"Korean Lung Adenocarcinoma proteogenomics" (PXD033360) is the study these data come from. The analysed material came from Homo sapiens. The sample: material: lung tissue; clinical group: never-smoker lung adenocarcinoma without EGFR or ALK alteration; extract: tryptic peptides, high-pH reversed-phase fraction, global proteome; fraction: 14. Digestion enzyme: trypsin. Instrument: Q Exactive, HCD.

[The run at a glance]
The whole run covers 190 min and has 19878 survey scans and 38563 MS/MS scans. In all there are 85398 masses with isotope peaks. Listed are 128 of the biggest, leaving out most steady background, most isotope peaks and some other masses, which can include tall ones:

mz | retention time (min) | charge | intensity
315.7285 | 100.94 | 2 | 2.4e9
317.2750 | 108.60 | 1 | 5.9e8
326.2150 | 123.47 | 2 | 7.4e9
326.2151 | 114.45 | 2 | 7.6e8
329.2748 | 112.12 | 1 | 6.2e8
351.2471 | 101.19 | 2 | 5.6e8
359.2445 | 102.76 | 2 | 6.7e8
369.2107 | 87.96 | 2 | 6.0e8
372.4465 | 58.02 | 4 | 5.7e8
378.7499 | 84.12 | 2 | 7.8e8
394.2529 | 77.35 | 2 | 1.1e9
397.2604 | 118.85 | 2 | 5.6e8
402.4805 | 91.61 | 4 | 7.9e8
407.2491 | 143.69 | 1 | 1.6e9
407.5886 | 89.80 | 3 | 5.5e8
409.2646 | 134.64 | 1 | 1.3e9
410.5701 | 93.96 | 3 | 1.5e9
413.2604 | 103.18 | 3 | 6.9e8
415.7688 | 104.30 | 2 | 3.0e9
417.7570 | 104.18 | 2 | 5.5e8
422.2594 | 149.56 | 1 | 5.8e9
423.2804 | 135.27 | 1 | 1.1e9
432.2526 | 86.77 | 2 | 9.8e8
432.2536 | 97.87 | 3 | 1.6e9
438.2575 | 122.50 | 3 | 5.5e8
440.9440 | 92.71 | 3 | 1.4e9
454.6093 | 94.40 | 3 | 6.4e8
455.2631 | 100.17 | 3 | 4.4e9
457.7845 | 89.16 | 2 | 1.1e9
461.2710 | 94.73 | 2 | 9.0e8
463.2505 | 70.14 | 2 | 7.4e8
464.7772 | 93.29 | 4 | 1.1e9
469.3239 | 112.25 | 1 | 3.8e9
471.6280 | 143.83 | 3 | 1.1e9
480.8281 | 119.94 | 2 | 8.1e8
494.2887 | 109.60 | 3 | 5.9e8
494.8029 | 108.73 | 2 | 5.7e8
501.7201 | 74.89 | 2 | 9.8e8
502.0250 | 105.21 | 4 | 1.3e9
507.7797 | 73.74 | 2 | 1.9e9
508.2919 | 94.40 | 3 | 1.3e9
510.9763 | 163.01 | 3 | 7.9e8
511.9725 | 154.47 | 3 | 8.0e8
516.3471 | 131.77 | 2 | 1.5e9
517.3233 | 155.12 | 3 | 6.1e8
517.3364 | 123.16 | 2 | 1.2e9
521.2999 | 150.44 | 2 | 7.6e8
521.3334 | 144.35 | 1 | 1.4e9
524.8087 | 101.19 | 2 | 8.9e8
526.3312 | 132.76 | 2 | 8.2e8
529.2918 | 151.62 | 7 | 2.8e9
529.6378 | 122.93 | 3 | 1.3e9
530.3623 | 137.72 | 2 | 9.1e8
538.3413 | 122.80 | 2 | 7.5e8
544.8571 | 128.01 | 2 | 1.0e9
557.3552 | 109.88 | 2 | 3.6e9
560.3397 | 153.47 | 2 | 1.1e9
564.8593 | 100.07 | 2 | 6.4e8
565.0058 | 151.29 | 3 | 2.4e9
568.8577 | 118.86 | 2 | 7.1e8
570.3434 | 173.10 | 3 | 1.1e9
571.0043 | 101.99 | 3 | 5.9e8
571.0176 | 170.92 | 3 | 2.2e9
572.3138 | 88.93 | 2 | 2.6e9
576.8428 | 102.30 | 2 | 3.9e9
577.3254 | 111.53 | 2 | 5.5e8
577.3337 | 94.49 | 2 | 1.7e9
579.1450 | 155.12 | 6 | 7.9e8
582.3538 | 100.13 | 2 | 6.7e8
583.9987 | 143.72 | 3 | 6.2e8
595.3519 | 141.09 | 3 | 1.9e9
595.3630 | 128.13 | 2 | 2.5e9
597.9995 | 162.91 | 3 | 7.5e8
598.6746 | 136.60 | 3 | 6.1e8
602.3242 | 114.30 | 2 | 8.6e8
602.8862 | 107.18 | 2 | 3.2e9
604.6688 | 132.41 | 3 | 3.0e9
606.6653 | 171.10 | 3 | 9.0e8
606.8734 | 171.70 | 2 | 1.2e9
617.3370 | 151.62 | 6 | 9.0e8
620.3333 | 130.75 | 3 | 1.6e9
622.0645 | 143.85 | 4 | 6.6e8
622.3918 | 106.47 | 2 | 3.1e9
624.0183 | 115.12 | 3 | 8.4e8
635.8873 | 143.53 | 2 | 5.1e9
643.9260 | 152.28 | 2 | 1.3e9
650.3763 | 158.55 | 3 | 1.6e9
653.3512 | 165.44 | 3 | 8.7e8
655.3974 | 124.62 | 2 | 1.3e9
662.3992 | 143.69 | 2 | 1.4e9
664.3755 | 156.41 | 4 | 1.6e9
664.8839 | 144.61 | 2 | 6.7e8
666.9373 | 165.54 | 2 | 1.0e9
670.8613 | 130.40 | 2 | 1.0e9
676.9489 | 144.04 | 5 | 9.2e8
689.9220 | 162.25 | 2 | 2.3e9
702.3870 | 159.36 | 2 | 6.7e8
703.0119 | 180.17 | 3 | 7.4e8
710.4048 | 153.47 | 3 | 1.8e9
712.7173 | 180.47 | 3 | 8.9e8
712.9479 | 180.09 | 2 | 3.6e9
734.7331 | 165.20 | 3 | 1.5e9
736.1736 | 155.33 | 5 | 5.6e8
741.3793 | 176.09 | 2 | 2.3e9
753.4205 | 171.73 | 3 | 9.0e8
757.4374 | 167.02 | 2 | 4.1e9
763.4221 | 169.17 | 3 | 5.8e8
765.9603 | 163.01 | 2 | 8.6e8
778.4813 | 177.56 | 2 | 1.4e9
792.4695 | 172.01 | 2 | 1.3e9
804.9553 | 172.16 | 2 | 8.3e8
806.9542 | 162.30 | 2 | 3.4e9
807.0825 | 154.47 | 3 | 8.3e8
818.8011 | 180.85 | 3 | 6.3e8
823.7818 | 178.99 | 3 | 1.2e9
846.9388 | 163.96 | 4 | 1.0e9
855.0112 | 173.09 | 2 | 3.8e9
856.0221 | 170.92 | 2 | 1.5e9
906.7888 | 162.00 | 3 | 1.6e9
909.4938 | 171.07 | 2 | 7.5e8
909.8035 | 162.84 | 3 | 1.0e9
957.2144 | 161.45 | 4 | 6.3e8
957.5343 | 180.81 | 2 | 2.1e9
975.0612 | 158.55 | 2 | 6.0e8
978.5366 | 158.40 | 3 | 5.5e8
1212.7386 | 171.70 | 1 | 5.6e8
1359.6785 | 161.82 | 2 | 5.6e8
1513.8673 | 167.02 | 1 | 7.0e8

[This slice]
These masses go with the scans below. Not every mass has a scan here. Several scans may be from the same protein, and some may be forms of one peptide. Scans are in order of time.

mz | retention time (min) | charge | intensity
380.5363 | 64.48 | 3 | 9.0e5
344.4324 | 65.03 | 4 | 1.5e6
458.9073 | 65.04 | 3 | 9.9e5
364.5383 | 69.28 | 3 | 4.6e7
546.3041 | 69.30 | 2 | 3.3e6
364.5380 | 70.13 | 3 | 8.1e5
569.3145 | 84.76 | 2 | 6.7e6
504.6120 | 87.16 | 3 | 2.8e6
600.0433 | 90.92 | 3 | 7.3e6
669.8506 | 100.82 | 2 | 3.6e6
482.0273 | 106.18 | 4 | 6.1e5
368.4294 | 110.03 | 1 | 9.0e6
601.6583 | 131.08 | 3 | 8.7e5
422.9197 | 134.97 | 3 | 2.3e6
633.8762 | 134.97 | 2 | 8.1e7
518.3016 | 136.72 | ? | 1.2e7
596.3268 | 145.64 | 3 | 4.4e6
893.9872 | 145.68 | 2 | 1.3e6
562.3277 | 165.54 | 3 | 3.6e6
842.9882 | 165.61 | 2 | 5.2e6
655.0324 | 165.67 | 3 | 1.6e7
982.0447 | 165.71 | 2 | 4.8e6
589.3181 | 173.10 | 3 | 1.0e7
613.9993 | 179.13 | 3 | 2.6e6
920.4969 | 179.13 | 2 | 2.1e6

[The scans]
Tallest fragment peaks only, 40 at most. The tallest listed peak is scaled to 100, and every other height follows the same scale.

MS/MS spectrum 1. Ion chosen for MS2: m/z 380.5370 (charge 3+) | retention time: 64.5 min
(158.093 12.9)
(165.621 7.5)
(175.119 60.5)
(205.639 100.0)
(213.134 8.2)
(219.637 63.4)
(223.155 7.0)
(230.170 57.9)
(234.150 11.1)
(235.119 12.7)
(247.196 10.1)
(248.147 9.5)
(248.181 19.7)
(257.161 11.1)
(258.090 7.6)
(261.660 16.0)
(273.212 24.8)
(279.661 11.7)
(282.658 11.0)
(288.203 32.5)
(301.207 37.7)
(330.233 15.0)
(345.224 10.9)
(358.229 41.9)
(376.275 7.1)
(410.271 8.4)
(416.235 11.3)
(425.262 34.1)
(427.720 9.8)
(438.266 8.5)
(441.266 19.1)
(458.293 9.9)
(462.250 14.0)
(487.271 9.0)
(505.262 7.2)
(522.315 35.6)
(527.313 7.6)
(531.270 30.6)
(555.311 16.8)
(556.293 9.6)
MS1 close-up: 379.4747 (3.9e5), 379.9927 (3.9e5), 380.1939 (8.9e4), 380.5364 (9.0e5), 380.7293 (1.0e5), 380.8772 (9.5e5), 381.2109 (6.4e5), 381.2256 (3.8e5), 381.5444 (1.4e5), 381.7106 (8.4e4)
Assignments: 158.09 = y1-NH3; 175.12 = y1; 219.64 = b2++; 230.17 = intact tag; 248.15 = b3++; 257.16 = y2-NH3; 258.09 = internal-S(-h2o)GM; 273.21 = a1; 301.21 = b1; 410.27 = a2; 438.27 = b2; 462.25 = y4; 531.27 = y5
Candidate: (tmt)-AHGNS(-h2o)GMVR (good)
Source protein: Large ribosomal subunit protein eL33 (RPL35A, P18077)

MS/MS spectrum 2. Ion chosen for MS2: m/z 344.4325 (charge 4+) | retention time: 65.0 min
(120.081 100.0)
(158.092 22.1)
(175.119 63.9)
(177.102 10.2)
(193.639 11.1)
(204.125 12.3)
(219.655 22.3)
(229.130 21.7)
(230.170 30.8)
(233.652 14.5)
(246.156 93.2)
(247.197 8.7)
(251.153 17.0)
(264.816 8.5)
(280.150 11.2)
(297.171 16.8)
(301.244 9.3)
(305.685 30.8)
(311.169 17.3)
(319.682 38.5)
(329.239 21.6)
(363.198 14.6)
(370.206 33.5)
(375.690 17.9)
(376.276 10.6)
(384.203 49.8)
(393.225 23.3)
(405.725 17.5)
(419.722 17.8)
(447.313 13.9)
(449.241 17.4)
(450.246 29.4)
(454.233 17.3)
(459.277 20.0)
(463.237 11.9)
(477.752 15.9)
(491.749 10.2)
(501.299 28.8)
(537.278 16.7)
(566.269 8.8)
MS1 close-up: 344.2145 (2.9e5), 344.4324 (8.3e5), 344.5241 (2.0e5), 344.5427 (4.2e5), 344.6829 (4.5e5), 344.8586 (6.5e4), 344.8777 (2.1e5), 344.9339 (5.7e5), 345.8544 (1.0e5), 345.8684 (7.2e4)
Assignments: 120.08 = imm(F); 158.09 = y1-NH3; 175.12 = y1; 229.13 = y2-NH3; 230.17 = intact tag; 246.16 = y2; 251.15 = b2++; 280.15 = b5+++; 311.17 = b3-NH3++; 319.68 = b3++; 375.69 = b4-NH3++; 384.20 = b4++; 393.23 = y3; 419.72 = b5++; 450.25 = y4; 454.23 = b6-H2O++; 463.24 = b6++; 491.75 = b7++; 501.30 = b2; 537.28 = y5
Candidate: (tmt)-DRHEASGFAR (firm)
Source protein: Splicing factor 45 (RBM17, Q96I25)

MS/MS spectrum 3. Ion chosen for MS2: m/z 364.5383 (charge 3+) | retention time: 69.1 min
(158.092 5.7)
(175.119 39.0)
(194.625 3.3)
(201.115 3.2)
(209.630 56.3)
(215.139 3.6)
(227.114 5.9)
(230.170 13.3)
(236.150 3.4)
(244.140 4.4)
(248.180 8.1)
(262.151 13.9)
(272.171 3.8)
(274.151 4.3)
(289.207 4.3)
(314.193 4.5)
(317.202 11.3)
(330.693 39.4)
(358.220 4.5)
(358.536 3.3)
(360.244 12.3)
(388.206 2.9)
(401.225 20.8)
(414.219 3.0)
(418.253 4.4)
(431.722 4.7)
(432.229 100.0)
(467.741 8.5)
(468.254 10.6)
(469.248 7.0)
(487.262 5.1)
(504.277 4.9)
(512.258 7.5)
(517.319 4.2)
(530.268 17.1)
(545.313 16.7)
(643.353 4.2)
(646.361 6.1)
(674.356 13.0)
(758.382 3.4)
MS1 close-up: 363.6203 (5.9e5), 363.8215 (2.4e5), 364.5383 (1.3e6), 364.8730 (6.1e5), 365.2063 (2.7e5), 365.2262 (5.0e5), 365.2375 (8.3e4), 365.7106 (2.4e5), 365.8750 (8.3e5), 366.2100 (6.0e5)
Assignments: 158.09 = y1-NH3; 175.12 = y1; 201.12 = y3-NH3++; 209.63 = y3++; 230.17 = intact tag; 244.14 = internal-SR; 274.15 = y4++; 289.21 = a1; 314.19 = y2-NH3; 317.20 = b1; 330.69 = y5++; 358.54 = precursor-H2O+++; 388.21 = y6++; 401.23 = y3-NH3; 414.22 = b2-H2O; 418.25 = y3; 432.23 = b2; 517.32 = a3; 530.27 = y4-NH3; 545.31 = b3; 643.35 = y5-NH3; 646.36 = a4; 674.36 = b4; 758.38 = y6-NH3
Candidate: (tmt)-SDLESRR (firm)
Source protein: Ras-related protein Rab-2A (RAB2A, P61019) (or a close relative)

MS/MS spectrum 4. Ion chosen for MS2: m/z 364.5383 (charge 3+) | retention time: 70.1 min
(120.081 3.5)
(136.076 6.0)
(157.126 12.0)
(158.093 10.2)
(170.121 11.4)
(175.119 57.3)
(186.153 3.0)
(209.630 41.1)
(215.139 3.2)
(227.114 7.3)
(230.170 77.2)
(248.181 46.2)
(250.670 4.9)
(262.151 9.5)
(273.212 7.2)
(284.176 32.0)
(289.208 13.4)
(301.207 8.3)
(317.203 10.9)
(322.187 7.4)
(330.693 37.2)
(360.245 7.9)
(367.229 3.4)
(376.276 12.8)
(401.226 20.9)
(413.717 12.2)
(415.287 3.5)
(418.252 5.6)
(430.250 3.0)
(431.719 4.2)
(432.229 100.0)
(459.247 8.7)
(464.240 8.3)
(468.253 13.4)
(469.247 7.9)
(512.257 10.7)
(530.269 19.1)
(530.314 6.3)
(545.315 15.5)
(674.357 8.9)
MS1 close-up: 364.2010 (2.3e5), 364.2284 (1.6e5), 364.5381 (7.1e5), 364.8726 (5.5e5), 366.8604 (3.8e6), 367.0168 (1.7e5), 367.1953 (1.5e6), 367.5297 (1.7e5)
The same precursor as scan 3. Recurring here: scan 3's b1, b2, b3, b4, y1, y3, y3++ and y5++.
Assignments: 158.09 = y1-NH3; 175.12 = y1; 209.63 = y3++; 230.17 = intact tag; 289.21 = a1; 317.20 = b1; 330.69 = y5++; 401.23 = y3-NH3; 418.25 = y3; 432.23 = b2; 459.25 = b6++; 530.27 = y4-NH3; 545.32 = b3; 674.36 = b4
Candidate: (tmt)-SDLESRR (good)
Source protein: Ras-related protein Rab-2A (RAB2A, P61019) (or a close relative)

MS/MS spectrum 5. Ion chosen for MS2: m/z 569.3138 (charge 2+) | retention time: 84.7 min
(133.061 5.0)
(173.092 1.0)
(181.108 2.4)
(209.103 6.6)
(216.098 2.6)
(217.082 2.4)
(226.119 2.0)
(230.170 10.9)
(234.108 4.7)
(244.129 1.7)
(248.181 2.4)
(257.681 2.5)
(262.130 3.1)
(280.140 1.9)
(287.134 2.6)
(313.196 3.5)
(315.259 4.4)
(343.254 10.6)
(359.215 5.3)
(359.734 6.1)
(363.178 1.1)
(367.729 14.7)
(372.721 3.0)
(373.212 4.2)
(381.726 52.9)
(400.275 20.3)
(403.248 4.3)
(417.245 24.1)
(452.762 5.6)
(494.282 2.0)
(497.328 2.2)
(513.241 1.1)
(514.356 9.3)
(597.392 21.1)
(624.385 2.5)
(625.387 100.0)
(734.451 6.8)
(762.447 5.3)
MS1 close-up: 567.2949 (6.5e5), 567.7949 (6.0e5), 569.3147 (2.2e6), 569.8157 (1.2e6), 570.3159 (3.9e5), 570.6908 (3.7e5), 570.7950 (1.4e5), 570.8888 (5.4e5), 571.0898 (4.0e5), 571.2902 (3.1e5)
Assignments: 133.06 = y1; 173.09 = internal-AT; 181.11 = internal-HA-CO; 209.10 = internal-HA; 216.10 = y2-H2O; 217.08 = y2-NH3; 226.12 = internal-PQ; 230.17 = intact tag; 234.11 = y2; 244.13 = internal-AAT; 280.14 = internal-HAA; 287.13 = y3-H2O; 315.26 = a1; 343.25 = b1; 363.18 = internal-PQH; 372.72 = b5-H2O++; 373.21 = b5-NH3++; 381.73 = b5++; 400.28 = b2; 417.25 = b6++; 452.76 = b7++; 494.28 = b8-H2O++; 497.33 = b3; 513.24 = y5; 597.39 = a4; 625.39 = b4; 734.45 = a5; 762.45 = b5
Candidate: (tmt)-IGPQHAATN (firm)
Source protein: Ras-related protein Rab-2A (RAB2A, P61019)

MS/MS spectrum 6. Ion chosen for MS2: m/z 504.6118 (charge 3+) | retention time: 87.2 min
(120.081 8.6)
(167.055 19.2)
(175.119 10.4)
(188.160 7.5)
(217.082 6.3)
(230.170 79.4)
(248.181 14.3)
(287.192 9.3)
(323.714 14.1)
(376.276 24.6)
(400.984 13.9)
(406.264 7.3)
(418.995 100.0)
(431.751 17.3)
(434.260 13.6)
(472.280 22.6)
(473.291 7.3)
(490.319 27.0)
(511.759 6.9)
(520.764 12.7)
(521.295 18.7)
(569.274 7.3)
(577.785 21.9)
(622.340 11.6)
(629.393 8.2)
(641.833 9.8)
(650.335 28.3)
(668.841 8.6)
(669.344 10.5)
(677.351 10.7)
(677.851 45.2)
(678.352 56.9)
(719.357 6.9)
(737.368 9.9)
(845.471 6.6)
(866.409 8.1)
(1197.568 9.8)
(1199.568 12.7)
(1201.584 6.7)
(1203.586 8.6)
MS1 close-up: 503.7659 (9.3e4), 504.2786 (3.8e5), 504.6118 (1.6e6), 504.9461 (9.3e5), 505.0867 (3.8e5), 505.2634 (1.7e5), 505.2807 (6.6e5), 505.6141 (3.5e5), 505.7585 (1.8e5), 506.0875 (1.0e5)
Assignments: 120.08 = imm(F); 230.17 = intact tag; 287.19 = b1; 323.71 = y3++; 376.28 = y1; 406.26 = a2; 431.75 = y5++; 434.26 = b2; 473.29 = y2-NH3; 490.32 = y2; 511.76 = b7++; 521.30 = b3; 622.34 = a4; 629.39 = y3-NH3; 650.34 = b4; 719.36 = b5-H2O; 737.37 = b5; 845.47 = y5-NH3; 866.41 = b6
Candidate: (tmt)-GFSESERNK(tmt) (firm)
Source protein: eIF5-mimic protein 2 (BZW1, Q7L1Q6)

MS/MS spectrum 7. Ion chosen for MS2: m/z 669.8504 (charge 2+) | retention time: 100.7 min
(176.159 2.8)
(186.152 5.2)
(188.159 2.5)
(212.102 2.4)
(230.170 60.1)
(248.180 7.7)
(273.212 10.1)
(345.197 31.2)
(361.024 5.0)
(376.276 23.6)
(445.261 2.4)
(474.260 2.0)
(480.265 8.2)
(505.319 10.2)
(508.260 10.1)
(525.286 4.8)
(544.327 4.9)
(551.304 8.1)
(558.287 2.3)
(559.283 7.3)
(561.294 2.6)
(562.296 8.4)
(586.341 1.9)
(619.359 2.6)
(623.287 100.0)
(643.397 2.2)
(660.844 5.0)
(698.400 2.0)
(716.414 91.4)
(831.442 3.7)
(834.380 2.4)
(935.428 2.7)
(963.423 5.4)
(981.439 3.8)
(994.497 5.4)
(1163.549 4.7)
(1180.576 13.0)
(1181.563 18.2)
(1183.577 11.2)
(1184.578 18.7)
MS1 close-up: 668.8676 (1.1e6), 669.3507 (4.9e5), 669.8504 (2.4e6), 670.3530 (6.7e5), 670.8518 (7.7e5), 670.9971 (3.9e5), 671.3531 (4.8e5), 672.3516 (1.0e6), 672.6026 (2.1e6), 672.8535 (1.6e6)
Assignments: 212.10 = internal-PN; 230.17 = intact tag; 345.20 = b1; 376.28 = y1; 480.27 = a2; 505.32 = y2; 508.26 = b2; 619.36 = y3; 623.29 = b3; 660.84 = precursor-H2O++; 698.40 = y4-H2O; 716.41 = y4; 831.44 = y5; 834.38 = b5; 935.43 = a6; 963.42 = b6; 994.50 = y6
Candidate: (tmt)-DYDPNEK(tmt) (firm)
Source protein: Vesicle-associated membrane protein-associated protein A (VAPA, Q9P0L0) (or a close relative)

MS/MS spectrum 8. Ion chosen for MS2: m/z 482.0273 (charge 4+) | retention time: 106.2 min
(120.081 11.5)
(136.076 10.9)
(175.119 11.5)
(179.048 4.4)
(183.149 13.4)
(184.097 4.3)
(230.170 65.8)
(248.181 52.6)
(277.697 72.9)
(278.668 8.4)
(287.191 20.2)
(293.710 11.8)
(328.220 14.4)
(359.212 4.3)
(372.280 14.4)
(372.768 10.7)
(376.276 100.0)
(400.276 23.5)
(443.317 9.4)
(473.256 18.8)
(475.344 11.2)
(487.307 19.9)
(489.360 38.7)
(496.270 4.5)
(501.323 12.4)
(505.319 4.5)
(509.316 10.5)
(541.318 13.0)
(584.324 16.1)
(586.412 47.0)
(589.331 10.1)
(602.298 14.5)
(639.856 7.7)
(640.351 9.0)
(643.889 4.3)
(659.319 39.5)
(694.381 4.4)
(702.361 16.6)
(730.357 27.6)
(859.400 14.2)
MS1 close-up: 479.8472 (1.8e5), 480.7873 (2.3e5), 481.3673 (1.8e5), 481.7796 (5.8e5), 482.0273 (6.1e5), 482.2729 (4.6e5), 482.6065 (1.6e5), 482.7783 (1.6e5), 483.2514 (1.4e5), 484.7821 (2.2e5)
Assignments: 230.17 = intact tag; 287.19 = b1; 372.28 = a2; 372.77 = y4++; 376.28 = y1; 400.28 = b2; 475.34 = y2; 509.32 = y7++; 589.33 = y8++; 639.86 = y9++; 640.35 = y9++ iso1
Candidate: (tmt)-GLM(ox)VTC(cam)GTDRIVK(tmt) picked at isotope +1 (firm)
Source protein: WD repeat and FYVE domain-containing protein 1 (WDFY1, Q8IWB7)

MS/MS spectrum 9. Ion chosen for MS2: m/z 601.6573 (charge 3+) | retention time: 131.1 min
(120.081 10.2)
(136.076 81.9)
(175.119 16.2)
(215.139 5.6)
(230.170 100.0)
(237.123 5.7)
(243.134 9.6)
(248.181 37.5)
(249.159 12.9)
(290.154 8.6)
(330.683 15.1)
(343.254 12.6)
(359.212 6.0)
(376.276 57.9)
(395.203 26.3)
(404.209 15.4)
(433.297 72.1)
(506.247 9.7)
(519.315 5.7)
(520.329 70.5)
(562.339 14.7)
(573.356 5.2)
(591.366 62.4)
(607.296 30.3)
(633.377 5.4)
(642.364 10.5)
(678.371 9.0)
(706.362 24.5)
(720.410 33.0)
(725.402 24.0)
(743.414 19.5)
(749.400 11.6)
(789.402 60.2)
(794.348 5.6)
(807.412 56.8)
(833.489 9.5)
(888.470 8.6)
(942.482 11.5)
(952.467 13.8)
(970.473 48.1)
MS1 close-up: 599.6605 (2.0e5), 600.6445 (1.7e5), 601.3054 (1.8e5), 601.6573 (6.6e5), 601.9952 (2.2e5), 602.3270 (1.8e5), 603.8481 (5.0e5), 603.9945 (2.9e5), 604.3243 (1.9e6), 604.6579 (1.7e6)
Assignments: 136.08 = imm(Y); 215.14 = internal-IE-CO; 230.17 = intact tag; 243.13 = internal-IE; 359.21 = b1; 376.28 = y1; 433.30 = y2; 506.25 = b2; 520.33 = y3; 573.36 = y4-H2O; 591.37 = y4; 607.30 = b3; 642.36 = b4-CH4SO; 678.37 = a4; 706.36 = b4; 720.41 = y5; 743.41 = b5-CH4SO; 789.40 = b5-H2O; 807.41 = b5; 833.49 = y6; 942.48 = a6; 952.47 = b6-H2O; 970.47 = b6
Candidate: (tmt)-EM(ox)TVTYIEASGK(tmt) (firm)
Source protein: Tartrate-resistant acid phosphatase type 5 (ACP5, P13686)

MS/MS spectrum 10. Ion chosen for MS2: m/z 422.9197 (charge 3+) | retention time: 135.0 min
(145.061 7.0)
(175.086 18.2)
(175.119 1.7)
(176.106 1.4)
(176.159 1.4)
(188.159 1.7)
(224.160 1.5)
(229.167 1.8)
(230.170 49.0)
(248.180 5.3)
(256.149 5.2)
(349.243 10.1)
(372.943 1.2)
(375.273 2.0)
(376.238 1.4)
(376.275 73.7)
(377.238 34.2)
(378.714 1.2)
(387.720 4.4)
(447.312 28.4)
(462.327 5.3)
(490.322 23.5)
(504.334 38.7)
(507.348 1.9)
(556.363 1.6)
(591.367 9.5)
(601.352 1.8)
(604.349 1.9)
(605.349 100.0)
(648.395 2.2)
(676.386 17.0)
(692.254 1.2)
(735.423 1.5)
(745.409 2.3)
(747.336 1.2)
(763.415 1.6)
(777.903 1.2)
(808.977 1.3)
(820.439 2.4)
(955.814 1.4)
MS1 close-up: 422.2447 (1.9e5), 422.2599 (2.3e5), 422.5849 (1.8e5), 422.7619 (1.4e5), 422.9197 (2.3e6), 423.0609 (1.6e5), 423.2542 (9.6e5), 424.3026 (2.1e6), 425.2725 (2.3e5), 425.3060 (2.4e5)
Assignments: 145.06 = internal-SG; 224.16 = y2++; 230.17 = intact tag; 349.24 = a1; 376.28 = y1; 377.24 = b1; 447.31 = y2; 462.33 = a2; 490.32 = b2; 504.33 = y3; 591.37 = y4; 605.35 = b3; 648.40 = a4; 676.39 = b4; 735.42 = a5; 745.41 = b5-H2O; 763.42 = b5; 820.44 = b6
Candidate: (tmt)-FLDASGAK(tmt) (firm)
Source protein: eIF5-mimic protein 2 (BZW1, Q7L1Q6)

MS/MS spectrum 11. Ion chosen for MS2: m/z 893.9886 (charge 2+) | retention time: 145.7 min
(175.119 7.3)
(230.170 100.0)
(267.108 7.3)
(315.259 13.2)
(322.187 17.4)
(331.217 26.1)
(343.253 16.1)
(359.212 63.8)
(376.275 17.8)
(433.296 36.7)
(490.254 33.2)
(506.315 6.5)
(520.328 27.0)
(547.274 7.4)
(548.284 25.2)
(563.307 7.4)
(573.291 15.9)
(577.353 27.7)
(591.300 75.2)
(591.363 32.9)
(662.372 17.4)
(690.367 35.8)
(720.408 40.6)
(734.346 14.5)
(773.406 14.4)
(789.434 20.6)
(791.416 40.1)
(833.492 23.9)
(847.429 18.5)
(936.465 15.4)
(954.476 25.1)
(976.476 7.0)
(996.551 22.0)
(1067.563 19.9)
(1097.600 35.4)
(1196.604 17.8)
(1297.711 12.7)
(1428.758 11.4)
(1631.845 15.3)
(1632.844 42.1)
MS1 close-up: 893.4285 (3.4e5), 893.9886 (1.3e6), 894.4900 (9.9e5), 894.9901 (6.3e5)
Compared with scan 9, the neutral mass is about 15.99 Da lighter. Shared peaks include that scan's b1, y1, y2, y3, y4, y5 and y6. Moved by the same mass: that scan's b2 to 490.25, b3 to 591.30, b4 to 690.37, b5 to 791.42, b6 to 954.48.
Assignments: 230.17 = intact tag; 331.22 = a1; 359.21 = b1; 376.28 = y1; 433.30 = y2; 490.25 = b2; 520.33 = y3; 563.31 = a3; 573.29 = b3-H2O; 591.30 = b3; 591.36 = y4; 662.37 = a4; 690.37 = b4; 720.41 = y5; 773.41 = b5-H2O; 791.42 = b5; 833.49 = y6; 936.47 = b6-H2O; 954.48 = b6; 996.55 = y7; 1067.56 = b7; 1097.60 = y8; 1196.60 = b8; 1297.71 = y10; 1428.76 = y11
Candidate: (tmt)-EMTVTYIEASGK(tmt) (firm)
Source protein: Tartrate-resistant acid phosphatase type 5 (ACP5, P13686)

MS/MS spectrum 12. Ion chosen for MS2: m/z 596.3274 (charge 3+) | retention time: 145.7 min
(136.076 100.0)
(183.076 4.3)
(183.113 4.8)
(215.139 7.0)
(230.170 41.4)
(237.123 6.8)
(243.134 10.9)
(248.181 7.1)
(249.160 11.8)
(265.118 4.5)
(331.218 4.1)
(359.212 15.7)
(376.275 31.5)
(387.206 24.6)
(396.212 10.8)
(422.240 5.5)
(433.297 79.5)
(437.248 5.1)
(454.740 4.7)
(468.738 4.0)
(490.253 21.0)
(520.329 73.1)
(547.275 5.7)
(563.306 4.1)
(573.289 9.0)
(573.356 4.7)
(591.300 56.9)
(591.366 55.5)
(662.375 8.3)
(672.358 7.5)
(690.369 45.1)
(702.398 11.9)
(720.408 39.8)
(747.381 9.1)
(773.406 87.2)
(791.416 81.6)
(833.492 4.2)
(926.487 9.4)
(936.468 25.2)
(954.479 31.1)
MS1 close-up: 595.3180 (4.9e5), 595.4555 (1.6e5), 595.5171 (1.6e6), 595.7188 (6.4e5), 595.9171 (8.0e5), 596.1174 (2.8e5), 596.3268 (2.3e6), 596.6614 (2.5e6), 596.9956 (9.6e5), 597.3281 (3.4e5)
Same neutral mass as scan 11, in a different charge state and at about the same time. Recurring here: scan 11's b5, b6, y1, y2, y3, y4, y5 and y6.
Assignments: 136.08 = imm(Y); 215.14 = internal-IE-CO; 230.17 = intact tag; 237.12 = internal-TY-CO; 243.13 = internal-IE; 265.12 = internal-TY; 331.22 = a1; 359.21 = b1; 376.28 = y1; 433.30 = y2; 490.25 = b2; 520.33 = y3; 563.31 = a3; 573.29 = b3-H2O; 573.36 = y4-H2O; 591.30 = b3; 591.37 = y4; 662.38 = a4; 672.36 = b4-H2O; 690.37 = b4; 702.40 = y5-H2O; 720.41 = y5; 773.41 = b5-H2O; 791.42 = b5; 833.49 = y6; 926.49 = a6; 936.47 = b6-H2O; 954.48 = b6
Candidate: (tmt)-EMTVTYIEASGK(tmt) (firm)
Source protein: Tartrate-resistant acid phosphatase type 5 (ACP5, P13686)

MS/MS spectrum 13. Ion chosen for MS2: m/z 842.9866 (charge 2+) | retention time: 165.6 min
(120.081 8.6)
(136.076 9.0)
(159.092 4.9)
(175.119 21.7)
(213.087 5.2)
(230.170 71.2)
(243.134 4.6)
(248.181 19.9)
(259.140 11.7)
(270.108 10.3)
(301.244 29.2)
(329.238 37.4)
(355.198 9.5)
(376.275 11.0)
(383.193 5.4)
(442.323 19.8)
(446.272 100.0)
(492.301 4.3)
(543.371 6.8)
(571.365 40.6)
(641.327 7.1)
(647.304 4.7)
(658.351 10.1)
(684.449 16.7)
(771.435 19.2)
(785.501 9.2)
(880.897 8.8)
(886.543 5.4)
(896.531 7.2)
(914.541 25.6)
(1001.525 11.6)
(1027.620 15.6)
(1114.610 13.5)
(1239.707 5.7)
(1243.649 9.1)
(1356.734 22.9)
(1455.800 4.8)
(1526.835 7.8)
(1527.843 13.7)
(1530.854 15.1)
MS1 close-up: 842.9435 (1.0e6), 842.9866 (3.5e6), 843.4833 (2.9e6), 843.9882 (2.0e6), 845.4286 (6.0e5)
Assignments: 175.12 = y1; 213.09 = internal-PD; 230.17 = intact tag; 243.13 = internal-LE; 259.14 = y2-NH3; 270.11 = internal-PDG; 301.24 = a1; 329.24 = b1; 383.19 = internal-LPDG; 442.32 = b2; 446.27 = y4; 543.37 = a3; 571.37 = b3; 641.33 = y6-NH3; 658.35 = y6; 684.45 = b4; 771.44 = y7; 785.50 = b5; 886.54 = a6; 896.53 = b6-H2O; 914.54 = b6; 1001.53 = y9; 1027.62 = b7; 1114.61 = y10; 1239.71 = b9; 1243.65 = y11; 1356.73 = y12
Candidate: (tmt)-VLEITELPDGITR (firm)
Source protein: R3H domain-containing protein 1 (R3HDM1, Q15032)

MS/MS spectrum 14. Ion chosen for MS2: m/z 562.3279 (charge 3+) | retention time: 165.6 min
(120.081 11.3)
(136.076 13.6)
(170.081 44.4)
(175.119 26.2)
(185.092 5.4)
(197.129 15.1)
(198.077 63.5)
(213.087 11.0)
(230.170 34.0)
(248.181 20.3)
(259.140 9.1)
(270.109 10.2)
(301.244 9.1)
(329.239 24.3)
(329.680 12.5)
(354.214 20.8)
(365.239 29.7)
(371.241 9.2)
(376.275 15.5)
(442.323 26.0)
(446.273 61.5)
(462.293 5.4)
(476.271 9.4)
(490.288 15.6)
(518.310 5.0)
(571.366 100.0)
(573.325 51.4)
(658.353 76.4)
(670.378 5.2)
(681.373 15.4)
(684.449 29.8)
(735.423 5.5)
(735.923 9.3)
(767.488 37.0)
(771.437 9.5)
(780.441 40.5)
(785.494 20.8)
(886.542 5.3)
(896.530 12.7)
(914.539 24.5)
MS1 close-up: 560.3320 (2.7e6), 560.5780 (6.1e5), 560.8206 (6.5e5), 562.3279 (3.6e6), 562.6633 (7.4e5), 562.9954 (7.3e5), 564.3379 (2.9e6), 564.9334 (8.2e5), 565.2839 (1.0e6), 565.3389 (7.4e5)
Same neutral mass as scan 13, in a different charge state and at about the same time. Shared peaks include that scan's b3, b4, b5, b6, y1, y4, y6 and y7.
Assignments: 175.12 = y1; 185.09 = internal-PD-CO; 213.09 = internal-PD; 230.17 = intact tag; 259.14 = y2-NH3; 270.11 = internal-PDG; 301.24 = a1; 329.24 = b1; 329.68 = y6++; 371.24 = y3-H2O; 442.32 = b2; 446.27 = y4; 571.37 = b3; 658.35 = y6; 684.45 = b4; 767.49 = b5-H2O; 771.44 = y7; 785.49 = b5; 886.54 = a6; 896.53 = b6-H2O; 914.54 = b6
Candidate: (tmt)-VLEITELPDGITR (firm)
Source protein: R3H domain-containing protein 1 (R3HDM1, Q15032)

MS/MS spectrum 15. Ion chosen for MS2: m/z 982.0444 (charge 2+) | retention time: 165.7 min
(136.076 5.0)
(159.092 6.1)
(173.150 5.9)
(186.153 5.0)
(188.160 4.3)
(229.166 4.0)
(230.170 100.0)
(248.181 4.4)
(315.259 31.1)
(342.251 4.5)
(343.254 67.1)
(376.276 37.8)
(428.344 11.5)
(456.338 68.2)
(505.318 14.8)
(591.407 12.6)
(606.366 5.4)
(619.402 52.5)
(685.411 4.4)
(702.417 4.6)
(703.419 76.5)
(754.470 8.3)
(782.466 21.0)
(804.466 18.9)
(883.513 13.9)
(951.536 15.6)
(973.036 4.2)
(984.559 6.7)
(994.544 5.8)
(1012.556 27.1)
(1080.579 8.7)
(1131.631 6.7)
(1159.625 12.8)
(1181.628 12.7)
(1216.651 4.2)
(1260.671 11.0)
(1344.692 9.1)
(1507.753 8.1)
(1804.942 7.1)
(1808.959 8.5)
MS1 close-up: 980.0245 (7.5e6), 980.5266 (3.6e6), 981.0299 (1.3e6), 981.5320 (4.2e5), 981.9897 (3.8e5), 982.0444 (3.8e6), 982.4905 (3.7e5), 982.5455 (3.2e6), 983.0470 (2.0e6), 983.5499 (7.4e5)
Assignments: 136.08 = imm(Y); 230.17 = intact tag; 315.26 = a1; 343.25 = b1; 376.28 = y1; 428.34 = a2; 456.34 = b2; 505.32 = y2; 591.41 = a3; 606.37 = y3; 619.40 = b3; 685.41 = y4-H2O; 703.42 = y4; 754.47 = a4; 782.47 = b4; 804.47 = y5; 883.51 = b5; 951.54 = y6; 973.04 = precursor-H2O++; 984.56 = a6; 994.54 = b6-H2O; 1012.56 = b6; 1080.58 = y7; 1131.63 = a7; 1159.63 = b7; 1181.63 = y8; 1260.67 = b8; 1344.69 = y9; 1507.75 = y10
Candidate: (tmt)-LLYYTEFTPTEK(tmt) (firm)
Source protein: Beta-2-microglobulin (B2M, P61769)

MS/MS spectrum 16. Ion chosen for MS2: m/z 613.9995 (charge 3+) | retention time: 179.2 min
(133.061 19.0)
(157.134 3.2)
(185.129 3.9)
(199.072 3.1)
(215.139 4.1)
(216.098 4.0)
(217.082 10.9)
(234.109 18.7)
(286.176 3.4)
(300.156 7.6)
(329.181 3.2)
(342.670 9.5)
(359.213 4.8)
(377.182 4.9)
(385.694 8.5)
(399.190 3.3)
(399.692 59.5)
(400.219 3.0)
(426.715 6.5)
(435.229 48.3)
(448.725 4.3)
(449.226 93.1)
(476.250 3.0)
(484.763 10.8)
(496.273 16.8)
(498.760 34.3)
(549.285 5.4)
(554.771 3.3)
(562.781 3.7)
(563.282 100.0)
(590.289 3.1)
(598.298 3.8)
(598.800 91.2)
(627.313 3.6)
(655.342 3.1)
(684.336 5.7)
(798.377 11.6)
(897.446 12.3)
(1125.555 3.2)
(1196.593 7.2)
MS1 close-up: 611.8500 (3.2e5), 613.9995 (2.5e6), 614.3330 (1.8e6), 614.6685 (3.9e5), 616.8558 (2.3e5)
Assignments: 133.06 = y1; 157.13 = internal-AL-CO; 185.13 = internal-AL; 215.14 = internal-LT; 216.10 = y2-H2O; 217.08 = y2-NH3; 234.11 = y2; 286.18 = internal-ALT; 300.16 = internal-VEA; 329.18 = y3-H2O; 342.67 = b4++; 359.21 = b1; 399.69 = b5++; 400.22 = y4-H2O; 449.23 = b6++; 496.27 = b2; 498.76 = b7++; 554.77 = b8-NH3++; 563.28 = b8++; 590.29 = b9-NH3++; 598.80 = b9++; 627.31 = b3; 655.34 = b10++; 684.34 = b4; 798.38 = b5; 897.45 = b6; 1125.56 = b8; 1196.59 = b9
Candidate: (tmt)-EHMGNVVEALIALTN (firm)
Source protein: Huntingtin-interacting protein K (HYPK, Q9NX55)

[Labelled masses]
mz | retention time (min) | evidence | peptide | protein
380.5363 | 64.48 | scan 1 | (tmt)-AHGNS(-h2o)GMVR | RPL35A
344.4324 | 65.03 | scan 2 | (tmt)-DRHEASGFAR | RBM17
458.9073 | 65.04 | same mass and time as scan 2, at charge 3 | (tmt)-DRHEASGFAR | RBM17
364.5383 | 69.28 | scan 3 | (tmt)-SDLESRR | RAB2A (or a close relative)
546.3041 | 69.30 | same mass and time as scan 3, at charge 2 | (tmt)-SDLESRR | RAB2A (or a close relative)
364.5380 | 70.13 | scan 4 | (tmt)-SDLESRR | RAB2A (or a close relative)
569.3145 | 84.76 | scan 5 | (tmt)-IGPQHAATN | RAB2A
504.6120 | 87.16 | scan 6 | (tmt)-GFSESERNK(tmt) | BZW1
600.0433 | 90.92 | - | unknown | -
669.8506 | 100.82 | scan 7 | (tmt)-DYDPNEK(tmt) | VAPA (or a close relative)
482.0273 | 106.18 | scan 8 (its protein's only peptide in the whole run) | (tmt)-GLM(ox)VTC(cam)GTDRIVK(tmt) picked at isotope +1 | WDFY1 (rests on one peptide)
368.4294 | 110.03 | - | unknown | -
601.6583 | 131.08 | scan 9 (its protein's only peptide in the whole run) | (tmt)-EM(ox)TVTYIEASGK(tmt) | ACP5 (rests on one peptide)
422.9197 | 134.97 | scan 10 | (tmt)-FLDASGAK(tmt) | BZW1
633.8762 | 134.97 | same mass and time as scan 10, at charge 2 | (tmt)-FLDASGAK(tmt) | BZW1
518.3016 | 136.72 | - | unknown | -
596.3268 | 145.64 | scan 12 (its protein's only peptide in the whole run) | (tmt)-EMTVTYIEASGK(tmt) | ACP5 (rests on one peptide)
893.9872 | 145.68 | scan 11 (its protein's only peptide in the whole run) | (tmt)-EMTVTYIEASGK(tmt) | ACP5 (rests on one peptide)
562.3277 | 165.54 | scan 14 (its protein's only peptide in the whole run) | (tmt)-VLEITELPDGITR | R3HDM1 (rests on one peptide)
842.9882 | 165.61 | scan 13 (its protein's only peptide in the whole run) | (tmt)-VLEITELPDGITR | R3HDM1 (rests on one peptide)
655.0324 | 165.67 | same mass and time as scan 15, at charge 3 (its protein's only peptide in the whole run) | (tmt)-LLYYTEFTPTEK(tmt) | B2M (rests on one peptide)
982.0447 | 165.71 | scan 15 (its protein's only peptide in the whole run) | (tmt)-LLYYTEFTPTEK(tmt) | B2M (rests on one peptide)
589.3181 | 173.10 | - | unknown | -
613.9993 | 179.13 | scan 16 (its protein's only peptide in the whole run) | (tmt)-EHMGNVVEALIALTN | HYPK (rests on one peptide)
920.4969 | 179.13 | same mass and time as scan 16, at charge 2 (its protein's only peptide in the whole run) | (tmt)-EHMGNVVEALIALTN | HYPK (rests on one peptide)

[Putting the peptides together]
- Scans 3, 4 and 5: 2 peptides of Ras-related protein Rab-2A (RAB2A, P61019). These scans cover residues 121-127 and 187-195 of its 212 residues. 1 of the peptides could also come from a close relative.
- Scans 6 and 10: 2 peptides of eIF5-mimic protein 2 (BZW1, Q7L1Q6). These scans cover residues 53-60 and 141-149 of its 419 residues.